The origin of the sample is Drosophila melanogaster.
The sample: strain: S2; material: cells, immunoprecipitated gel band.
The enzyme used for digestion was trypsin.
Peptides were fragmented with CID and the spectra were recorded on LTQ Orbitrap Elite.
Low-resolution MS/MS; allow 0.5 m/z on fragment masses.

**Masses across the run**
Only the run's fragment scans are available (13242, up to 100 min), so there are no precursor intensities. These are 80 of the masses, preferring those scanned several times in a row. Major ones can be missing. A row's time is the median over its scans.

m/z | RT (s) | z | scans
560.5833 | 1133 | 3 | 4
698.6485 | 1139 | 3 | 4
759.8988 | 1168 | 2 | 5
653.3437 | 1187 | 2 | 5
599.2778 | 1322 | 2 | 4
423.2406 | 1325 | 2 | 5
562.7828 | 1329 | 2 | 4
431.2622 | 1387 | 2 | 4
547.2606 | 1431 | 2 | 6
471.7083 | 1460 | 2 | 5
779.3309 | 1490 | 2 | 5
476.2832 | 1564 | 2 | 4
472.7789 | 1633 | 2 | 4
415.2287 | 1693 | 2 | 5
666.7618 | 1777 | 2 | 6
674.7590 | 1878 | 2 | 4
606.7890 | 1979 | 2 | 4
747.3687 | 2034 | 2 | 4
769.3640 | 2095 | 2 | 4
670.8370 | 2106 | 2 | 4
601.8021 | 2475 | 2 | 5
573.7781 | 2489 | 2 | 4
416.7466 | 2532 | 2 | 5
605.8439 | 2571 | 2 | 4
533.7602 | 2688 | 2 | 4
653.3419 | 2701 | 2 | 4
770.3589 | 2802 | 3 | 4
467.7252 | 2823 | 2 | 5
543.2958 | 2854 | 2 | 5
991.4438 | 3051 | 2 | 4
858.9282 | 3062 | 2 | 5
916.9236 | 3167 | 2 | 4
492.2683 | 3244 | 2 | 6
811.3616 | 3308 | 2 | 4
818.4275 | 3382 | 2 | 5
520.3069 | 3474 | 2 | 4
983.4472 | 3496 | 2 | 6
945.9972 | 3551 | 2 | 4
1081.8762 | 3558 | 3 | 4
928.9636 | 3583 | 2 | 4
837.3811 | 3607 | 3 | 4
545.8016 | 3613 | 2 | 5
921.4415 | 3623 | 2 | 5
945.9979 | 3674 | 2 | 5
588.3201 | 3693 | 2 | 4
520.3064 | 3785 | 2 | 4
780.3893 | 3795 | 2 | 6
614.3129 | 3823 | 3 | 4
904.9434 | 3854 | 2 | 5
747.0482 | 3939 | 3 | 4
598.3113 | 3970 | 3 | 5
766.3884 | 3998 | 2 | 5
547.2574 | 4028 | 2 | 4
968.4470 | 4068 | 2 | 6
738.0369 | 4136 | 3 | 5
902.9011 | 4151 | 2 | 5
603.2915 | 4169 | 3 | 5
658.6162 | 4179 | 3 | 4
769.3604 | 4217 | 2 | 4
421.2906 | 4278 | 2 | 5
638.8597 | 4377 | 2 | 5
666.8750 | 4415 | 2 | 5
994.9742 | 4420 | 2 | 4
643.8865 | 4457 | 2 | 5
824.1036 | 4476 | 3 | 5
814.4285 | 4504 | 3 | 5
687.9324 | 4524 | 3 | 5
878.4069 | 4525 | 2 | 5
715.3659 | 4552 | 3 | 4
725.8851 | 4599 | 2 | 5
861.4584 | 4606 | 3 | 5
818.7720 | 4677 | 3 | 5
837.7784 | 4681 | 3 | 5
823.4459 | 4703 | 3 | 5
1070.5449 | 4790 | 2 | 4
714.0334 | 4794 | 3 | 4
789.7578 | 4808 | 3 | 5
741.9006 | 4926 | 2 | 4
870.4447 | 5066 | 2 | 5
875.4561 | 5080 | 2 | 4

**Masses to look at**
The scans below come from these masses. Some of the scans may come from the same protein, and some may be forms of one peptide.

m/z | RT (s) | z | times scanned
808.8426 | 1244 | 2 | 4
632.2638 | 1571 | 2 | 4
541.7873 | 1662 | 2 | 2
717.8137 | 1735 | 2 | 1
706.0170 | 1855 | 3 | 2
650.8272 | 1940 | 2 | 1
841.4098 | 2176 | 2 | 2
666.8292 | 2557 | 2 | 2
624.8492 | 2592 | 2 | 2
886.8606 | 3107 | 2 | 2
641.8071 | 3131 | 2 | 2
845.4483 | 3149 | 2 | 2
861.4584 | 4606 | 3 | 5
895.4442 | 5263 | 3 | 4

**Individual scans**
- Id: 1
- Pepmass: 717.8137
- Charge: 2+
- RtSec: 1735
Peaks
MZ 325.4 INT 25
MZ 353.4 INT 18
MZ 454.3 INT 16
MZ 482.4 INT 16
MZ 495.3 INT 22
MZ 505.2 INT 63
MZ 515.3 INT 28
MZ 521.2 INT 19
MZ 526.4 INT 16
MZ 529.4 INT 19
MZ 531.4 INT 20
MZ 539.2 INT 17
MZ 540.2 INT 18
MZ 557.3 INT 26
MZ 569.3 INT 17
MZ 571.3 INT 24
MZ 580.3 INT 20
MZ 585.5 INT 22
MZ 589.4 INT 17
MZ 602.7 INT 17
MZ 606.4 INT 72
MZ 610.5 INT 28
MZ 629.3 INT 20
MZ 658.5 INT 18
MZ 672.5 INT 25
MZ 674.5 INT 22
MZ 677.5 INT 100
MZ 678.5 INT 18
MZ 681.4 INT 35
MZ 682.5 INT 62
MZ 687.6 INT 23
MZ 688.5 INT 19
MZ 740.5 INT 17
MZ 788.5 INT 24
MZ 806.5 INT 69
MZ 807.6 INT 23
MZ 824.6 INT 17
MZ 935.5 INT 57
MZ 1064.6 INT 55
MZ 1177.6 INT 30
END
Likeliest peptide: EQIEEEATDQDK
Est. probability: 99%
Could also be: none
Fragment matches:
505.2 → y4+
606.4 → y5+
677.5 → y6+
806.5 → y7+
935.5 → y8+
1064.6 → y9+
1177.6 → y10+
629.3 → b5+
788.5 → y7-H2O+
353.4 → b3-H2O+
482.4 → b4-H2O+
740.5 → b6-H2O+
589.4 → y10++ or y5-NH3+
678.5 → y6+ isotope
807.6 → y7+ isotope

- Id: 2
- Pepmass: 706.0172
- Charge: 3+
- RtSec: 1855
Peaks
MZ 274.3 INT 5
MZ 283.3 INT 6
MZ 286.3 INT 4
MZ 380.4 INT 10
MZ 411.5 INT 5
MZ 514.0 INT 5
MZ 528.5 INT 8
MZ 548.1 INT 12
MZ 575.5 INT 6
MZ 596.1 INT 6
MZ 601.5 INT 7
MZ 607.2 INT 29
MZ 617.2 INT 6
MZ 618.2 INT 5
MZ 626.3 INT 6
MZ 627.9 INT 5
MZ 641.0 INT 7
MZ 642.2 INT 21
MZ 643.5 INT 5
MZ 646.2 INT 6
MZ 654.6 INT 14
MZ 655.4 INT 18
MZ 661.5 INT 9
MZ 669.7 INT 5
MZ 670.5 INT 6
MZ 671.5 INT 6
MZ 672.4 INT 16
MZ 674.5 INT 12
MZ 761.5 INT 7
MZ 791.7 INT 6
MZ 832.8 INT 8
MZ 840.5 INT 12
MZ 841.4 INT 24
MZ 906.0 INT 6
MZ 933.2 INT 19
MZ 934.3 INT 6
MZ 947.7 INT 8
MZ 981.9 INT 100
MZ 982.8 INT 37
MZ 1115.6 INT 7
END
Likeliest peptide: GPPGKPGQQGPPGEAGEGGINSK
Est. probability: 90%
Could also be: none
Fragment matches:
575.5 → y6+
761.5 → y8+
1115.6 → y12+
607.2 → y13++
840.5 → y18++
981.9 → y21++
626.3 → y14-H2O++
933.2 → y20++ or b21-H2O++

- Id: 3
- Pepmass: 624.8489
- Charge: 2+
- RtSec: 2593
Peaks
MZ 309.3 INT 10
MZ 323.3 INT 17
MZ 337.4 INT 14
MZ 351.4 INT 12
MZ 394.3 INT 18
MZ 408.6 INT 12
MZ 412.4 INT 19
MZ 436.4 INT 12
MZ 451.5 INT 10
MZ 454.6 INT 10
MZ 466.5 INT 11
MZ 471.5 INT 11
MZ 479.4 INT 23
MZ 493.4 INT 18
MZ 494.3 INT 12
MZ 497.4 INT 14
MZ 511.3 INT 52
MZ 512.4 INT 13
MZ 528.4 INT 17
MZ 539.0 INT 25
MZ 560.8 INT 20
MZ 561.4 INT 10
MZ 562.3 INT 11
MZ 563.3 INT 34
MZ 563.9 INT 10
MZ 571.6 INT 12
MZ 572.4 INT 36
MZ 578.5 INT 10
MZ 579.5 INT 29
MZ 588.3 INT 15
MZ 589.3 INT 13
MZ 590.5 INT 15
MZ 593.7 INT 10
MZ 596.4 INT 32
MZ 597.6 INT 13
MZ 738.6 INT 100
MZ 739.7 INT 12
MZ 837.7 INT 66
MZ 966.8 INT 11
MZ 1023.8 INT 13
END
Likeliest peptide: GPAGEVIPGPVGAK
Est. probability: 98%
Could also be: none
Fragment matches:
471.5 → y5+
528.4 → y6+
738.6 → y8+
837.7 → y9+
966.8 → y10+
1023.8 → y11+
596.4 → y13++
412.4 → b5+
511.3 → b6+
394.3 → b5-H2O+
493.4 → b6-H2O+
512.4 → b6+ isotope
739.7 → y8+ isotope

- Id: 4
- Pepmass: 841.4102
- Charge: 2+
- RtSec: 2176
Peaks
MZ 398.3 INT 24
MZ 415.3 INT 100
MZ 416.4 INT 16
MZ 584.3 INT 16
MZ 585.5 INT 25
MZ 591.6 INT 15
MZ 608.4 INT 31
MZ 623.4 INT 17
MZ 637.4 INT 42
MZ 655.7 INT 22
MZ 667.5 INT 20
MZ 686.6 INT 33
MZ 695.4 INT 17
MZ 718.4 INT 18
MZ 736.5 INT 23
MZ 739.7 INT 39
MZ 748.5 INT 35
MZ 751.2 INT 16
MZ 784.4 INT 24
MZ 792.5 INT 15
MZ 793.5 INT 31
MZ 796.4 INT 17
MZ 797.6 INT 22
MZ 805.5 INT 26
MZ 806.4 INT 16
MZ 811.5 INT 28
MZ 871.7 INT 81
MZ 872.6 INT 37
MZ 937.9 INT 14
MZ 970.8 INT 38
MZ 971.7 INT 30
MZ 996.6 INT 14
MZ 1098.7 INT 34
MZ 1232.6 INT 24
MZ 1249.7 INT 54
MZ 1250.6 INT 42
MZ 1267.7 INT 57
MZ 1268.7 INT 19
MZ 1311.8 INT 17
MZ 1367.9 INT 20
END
Likeliest peptide: GEQGPDGAVGQTGLPGNK
Est. probability: 99%
Could also be: none
Fragment matches:
415.3 → y4+
585.5 → y6+
686.6 → y7+
871.7 → y9+
970.8 → y10+
1098.7 → y12+
1367.9 → y15+
748.5 → y16++
584.3 → b6+
811.5 → b9+
996.6 → b11+
1267.7 → b14+
398.3 → y4-NH3+
797.6 → y8-NH3+
623.4 → b7-H2O+
695.4 → b8-NH3+
793.5 → b9-H2O+
1249.7 → b14-H2O+
416.4 → y4+ isotope
872.6 → y9+ isotope
971.7 → y10+ isotope
1250.6 → b14-H2O+ isotope
1268.7 → b14+ isotope

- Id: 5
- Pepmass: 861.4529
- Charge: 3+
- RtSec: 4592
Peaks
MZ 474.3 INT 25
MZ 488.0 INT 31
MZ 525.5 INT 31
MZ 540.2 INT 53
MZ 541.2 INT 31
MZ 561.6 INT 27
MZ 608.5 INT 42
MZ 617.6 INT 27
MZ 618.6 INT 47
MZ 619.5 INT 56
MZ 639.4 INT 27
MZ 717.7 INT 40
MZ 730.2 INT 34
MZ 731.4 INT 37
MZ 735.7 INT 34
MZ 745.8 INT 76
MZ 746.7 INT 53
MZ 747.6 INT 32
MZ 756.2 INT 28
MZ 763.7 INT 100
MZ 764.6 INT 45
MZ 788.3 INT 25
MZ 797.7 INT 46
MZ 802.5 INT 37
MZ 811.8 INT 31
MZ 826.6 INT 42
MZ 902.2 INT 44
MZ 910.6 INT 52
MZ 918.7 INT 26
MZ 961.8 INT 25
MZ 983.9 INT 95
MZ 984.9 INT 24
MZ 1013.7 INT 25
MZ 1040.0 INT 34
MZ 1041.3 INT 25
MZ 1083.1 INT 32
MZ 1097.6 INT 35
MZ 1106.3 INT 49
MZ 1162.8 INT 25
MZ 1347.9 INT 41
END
Likeliest peptide: no confident match

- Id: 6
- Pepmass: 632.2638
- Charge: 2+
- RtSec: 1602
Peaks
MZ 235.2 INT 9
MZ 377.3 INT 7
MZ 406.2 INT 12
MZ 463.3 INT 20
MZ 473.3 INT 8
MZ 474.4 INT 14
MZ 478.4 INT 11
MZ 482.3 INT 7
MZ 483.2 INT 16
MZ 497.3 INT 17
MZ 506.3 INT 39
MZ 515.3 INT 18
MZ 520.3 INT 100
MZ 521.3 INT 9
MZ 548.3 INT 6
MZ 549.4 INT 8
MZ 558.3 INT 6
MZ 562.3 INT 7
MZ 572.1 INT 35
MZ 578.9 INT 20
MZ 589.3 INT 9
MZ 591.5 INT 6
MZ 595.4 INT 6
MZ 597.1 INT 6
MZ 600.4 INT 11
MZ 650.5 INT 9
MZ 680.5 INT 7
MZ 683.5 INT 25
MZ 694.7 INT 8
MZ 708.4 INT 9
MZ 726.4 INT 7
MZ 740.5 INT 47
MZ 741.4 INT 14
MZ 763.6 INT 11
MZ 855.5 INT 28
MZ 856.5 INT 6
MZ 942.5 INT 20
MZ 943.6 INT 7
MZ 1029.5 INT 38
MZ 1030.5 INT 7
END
Likeliest peptide: no peptide assigned

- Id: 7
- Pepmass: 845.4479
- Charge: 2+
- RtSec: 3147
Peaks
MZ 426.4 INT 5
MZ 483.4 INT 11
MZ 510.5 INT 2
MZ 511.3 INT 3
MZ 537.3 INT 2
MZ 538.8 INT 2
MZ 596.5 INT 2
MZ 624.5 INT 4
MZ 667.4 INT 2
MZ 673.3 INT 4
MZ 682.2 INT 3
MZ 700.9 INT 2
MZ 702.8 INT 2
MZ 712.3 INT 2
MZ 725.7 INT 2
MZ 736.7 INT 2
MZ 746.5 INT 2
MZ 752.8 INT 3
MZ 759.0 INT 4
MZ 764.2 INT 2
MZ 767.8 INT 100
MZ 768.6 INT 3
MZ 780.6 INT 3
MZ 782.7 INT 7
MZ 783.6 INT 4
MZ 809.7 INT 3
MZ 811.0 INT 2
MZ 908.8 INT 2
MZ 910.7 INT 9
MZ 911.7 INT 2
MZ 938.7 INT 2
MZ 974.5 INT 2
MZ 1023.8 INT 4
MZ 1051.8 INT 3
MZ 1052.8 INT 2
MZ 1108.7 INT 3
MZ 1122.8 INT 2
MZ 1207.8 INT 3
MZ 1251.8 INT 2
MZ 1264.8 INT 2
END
Likeliest peptide: GVPGQEVIQGEIGPPGR
Est. probability: 99%
Could also be: none
Fragment matches:
426.4 → y4+
483.4 → y5+
596.5 → y6+
725.7 → y7+
782.7 → y8+
910.7 → y9+
1023.8 → y10+
1251.8 → y12+
767.8 → y15++
780.6 → b8+
908.8 → b9+
1207.8 → b12+
1264.8 → b13+
783.6 → y8+ isotope
911.7 → y9+ isotope

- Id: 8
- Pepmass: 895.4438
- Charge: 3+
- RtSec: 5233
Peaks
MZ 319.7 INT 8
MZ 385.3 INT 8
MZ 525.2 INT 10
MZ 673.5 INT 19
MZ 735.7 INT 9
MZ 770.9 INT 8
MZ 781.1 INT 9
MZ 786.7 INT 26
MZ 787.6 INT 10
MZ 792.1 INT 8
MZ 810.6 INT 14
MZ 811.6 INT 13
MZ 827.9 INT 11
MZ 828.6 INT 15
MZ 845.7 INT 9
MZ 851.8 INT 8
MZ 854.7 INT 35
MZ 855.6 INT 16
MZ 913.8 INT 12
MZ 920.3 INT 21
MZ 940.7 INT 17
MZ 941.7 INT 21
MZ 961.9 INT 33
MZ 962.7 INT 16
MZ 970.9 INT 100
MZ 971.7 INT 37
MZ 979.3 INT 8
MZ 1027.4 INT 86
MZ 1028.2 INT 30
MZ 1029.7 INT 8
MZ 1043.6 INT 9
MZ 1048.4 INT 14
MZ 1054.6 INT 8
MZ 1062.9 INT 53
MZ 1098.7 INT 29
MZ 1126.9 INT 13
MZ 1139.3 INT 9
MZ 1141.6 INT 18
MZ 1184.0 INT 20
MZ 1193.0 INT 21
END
Likeliest peptide: unassigned

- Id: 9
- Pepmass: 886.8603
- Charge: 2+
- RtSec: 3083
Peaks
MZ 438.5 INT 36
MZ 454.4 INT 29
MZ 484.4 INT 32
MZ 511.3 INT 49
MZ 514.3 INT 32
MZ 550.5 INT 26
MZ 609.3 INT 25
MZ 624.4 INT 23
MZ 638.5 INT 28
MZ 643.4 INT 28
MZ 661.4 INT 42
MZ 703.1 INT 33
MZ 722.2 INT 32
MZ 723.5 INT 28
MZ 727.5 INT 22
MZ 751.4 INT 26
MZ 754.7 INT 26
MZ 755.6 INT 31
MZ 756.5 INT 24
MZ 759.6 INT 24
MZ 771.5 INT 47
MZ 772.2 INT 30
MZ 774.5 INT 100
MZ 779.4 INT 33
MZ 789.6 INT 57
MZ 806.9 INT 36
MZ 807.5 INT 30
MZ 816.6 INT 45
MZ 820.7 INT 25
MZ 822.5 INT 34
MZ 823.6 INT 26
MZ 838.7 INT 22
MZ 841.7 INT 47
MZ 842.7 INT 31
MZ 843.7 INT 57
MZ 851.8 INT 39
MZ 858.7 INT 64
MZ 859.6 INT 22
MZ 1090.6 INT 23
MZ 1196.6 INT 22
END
Likeliest peptide: no confident match

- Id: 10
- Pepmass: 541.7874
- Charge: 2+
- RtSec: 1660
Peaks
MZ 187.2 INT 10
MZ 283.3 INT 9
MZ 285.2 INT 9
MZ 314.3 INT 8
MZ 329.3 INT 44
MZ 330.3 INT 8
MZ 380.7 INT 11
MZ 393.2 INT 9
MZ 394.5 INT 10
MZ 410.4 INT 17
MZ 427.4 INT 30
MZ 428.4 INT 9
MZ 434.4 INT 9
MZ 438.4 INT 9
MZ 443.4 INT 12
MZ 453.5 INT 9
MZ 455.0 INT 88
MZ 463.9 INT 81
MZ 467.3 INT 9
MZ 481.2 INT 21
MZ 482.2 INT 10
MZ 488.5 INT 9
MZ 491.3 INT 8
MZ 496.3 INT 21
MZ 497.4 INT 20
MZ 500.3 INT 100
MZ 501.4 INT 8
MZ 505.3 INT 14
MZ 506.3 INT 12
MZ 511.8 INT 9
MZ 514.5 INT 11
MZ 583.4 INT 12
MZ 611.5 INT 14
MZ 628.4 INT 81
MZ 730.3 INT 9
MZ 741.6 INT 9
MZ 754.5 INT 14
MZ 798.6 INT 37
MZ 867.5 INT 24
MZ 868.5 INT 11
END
Likeliest peptide: GVQGLQGNPGR
Est. probability: 99%
Could also be: none
Fragment matches:
329.3 → y3+
443.4 → y4+
500.3 → y5+
628.4 → y6+
741.6 → y7+
798.6 → y8+
463.9 → y9++
285.2 → b3+
583.4 → b6+
754.5 → b8+
314.3 → a4+
427.4 → a5+
501.4 → y5+ isotope

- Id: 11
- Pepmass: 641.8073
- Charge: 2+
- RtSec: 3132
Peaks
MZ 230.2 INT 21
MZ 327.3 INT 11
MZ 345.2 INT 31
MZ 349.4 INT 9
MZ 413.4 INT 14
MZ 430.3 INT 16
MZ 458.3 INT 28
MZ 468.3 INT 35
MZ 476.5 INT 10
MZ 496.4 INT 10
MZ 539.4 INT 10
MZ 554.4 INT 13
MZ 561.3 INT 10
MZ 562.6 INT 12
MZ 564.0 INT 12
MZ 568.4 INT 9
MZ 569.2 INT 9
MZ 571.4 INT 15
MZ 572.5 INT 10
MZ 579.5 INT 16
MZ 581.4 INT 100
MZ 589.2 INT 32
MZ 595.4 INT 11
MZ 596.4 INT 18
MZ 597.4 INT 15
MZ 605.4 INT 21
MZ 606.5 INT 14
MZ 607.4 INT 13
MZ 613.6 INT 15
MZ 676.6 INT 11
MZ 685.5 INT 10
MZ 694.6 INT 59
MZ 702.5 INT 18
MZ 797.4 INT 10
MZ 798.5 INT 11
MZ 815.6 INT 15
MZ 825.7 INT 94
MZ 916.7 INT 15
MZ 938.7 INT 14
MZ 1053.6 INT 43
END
Likeliest peptide: KTDYNNAMTPK
Est. probability: 50%
Could also be: none
Fragment matches:
476.5 → y4+
1053.6 → y9+
230.2 → b2+
458.3 → y4-H2O+
605.4 → b5-NH3+
327.3 → b3-H2O+ or y3-H2O+
345.2 → b3+ or y3+
938.7 → y8+ or b8+

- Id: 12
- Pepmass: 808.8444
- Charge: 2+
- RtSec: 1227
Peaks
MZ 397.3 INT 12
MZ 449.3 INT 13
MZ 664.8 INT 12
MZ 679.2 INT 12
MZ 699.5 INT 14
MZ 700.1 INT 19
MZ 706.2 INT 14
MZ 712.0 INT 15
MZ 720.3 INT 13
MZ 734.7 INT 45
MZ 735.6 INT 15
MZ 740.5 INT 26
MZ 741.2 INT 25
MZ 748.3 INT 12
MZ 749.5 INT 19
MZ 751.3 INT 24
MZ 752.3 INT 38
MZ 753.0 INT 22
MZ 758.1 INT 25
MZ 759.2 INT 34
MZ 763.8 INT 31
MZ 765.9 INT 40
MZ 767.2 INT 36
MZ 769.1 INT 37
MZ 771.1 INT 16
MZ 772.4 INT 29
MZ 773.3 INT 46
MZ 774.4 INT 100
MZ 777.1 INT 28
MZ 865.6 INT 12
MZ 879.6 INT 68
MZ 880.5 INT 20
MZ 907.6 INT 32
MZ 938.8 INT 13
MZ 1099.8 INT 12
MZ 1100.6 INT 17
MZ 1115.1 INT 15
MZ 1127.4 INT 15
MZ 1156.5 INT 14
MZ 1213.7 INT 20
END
Likeliest peptide: GGSSS[Formyl]GGGYGSGGGGSSSVK
Est. probability: 25%
Could also be: none
Fragment matches:
879.6 → y11+
1099.8 → y13+
1156.5 → y14+
1213.7 → y15+
752.3 → y18++
720.3 → b9-H2O+
880.5 → y11+ isotope

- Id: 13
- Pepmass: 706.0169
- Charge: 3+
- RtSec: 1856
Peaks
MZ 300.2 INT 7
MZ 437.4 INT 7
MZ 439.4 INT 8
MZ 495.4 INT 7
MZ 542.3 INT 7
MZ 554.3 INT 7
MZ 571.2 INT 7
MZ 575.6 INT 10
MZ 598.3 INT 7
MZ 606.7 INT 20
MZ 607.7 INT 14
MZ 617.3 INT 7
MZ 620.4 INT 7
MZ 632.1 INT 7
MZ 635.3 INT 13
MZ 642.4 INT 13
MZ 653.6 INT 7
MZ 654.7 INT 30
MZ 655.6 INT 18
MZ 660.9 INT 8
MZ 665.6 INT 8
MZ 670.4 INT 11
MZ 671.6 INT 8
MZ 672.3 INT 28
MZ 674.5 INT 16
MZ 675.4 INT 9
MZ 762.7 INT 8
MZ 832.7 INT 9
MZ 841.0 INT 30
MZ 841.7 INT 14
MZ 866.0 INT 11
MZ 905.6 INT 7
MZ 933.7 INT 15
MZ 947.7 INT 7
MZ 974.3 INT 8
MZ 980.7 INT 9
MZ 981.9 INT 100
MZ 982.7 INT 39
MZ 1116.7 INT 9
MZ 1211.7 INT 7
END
Likeliest peptide: GPPGKPGQQGPPGEAGEGGINSK
Est. probability: 90%
Could also be: none
Fragment matches:
606.7 → y13++
635.3 → y14++
981.9 → y21++
654.7 → y21+++
437.4 → b5+

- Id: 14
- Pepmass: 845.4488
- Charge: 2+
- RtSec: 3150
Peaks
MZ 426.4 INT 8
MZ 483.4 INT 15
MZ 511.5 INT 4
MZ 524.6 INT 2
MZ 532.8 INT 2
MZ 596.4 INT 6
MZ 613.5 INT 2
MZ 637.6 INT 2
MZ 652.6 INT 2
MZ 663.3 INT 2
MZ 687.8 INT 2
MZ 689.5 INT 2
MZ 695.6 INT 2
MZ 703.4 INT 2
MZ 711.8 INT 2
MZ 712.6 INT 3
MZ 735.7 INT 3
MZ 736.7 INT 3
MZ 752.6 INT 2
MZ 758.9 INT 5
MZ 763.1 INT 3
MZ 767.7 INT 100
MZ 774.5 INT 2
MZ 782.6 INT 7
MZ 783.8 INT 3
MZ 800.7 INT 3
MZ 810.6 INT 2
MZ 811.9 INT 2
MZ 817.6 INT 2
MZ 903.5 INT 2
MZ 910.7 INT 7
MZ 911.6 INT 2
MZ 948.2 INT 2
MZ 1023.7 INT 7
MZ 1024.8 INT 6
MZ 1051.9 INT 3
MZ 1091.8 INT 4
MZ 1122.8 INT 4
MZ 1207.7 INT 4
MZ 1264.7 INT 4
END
The same precursor as scan 7 and at about the same time. Recurring here: scan 7's b13+, y4+, y5+, y6+, y8+, y9+, y10+ and y15++.
Likeliest peptide: GVPGQEVIQGEIGPPGR
Est. probability: 99%
Could also be: none
Fragment matches:
426.4 → y4+
483.4 → y5+
596.4 → y6+
782.6 → y8+
910.7 → y9+
1023.7 → y10+
1122.8 → y11+
767.7 → y15++
1207.7 → b12+
1264.7 → b13+
752.6 → a8+
911.6 → y9+ isotope
1024.8 → y10+ isotope

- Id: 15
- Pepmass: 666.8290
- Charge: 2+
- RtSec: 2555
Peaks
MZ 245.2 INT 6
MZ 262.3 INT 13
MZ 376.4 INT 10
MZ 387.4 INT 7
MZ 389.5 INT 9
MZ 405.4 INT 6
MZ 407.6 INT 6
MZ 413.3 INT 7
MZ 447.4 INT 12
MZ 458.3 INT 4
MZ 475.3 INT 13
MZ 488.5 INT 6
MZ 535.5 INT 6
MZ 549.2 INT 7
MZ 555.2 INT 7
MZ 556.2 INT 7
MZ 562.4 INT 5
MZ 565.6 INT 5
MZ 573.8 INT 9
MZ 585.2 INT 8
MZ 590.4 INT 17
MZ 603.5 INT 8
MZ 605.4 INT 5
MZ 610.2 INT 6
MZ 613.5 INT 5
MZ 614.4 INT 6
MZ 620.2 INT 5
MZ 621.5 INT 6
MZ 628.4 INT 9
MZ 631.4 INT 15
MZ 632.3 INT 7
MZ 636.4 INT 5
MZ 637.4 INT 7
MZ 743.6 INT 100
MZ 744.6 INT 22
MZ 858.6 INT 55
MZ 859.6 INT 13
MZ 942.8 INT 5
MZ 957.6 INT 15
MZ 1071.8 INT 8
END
Likeliest peptide: FNNVDPGTVVDR
Est. probability: 99%
Could also be: none
Fragment matches:
389.5 → y3+
488.5 → y4+
743.6 → y7+
858.6 → y8+
957.6 → y9+
1071.8 → y10+
262.3 → b2+
376.4 → b3+
475.3 → b4+
590.4 → b5+
628.4 → y6-H2O+
245.2 → b2-NH3+
458.3 → b4-NH3+
447.4 → a4+
562.4 → a5+
859.6 → y8+ isotope

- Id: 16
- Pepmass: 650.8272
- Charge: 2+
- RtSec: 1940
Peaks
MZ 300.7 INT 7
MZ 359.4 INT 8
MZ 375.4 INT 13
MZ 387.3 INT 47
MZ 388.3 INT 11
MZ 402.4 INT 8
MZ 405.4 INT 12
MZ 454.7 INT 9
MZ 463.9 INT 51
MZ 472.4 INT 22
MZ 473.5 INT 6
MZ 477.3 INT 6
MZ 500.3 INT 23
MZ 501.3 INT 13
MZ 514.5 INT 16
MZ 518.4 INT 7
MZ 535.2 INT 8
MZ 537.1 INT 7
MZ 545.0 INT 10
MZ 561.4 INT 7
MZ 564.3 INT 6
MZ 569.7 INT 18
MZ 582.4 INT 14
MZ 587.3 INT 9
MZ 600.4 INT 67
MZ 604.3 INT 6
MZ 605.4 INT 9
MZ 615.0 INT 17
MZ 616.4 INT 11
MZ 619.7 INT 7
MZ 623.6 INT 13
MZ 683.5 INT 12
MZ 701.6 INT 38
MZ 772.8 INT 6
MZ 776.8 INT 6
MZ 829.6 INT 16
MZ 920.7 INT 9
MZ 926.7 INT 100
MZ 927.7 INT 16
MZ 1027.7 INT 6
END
Likeliest peptide: GSETPGATPGLGTR
Est. probability: 90%
Could also be: none
Fragment matches:
701.6 → y7+
829.6 → y9+
926.7 → y10+
463.9 → y10++
1027.7 → y11+
514.5 → y11++
375.4 → b4+
472.4 → b5+
582.4 → b7-H2O+
600.4 → b7+ or y6+
683.5 → y7-H2O+ or b8-H2O+
473.5 → b5+ isotope
927.7 → y10+ isotope

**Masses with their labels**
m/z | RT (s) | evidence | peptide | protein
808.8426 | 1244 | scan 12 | GGSSS[Formyl]GGGYGSGGGGSSSVK (only a guess) | KRT2 of Homo sapiens (or a close relative), a contaminant, if the peptide is right
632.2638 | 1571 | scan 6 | unlabelled | -
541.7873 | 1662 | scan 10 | GVQGLQGNPGR | vkg
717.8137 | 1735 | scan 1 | EQIEEEATDQDK | salsa
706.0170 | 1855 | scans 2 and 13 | GPPGKPGQQGPPGEAGEGGINSK | vkg
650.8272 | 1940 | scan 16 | GSETPGATPGLGTR | Sf3b1
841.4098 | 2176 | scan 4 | GEQGPDGAVGQTGLPGNK | vkg
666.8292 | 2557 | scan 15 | FNNVDPGTVVDR | AGO2
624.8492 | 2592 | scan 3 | GPAGEVIPGPVGAK | vkg
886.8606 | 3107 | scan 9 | unlabelled | -
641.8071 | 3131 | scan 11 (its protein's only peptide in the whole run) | KTDYNNAMTPK (only a guess) | SAK, if the peptide is right (rests on one peptide)
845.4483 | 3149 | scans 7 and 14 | GVPGQEVIQGEIGPPGR | vkg
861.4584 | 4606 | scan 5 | unlabelled | -
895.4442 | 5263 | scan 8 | unlabelled | -

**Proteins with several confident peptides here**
- Scans 2, 3, 4, 7, 10, 13 and 14: 5 peptides of Viking, isoform A (vkg, Q9VMV5). These scans cover residues 144-166, 564-574, 755-768, 805-821 and 850-867 of its 1940 residues.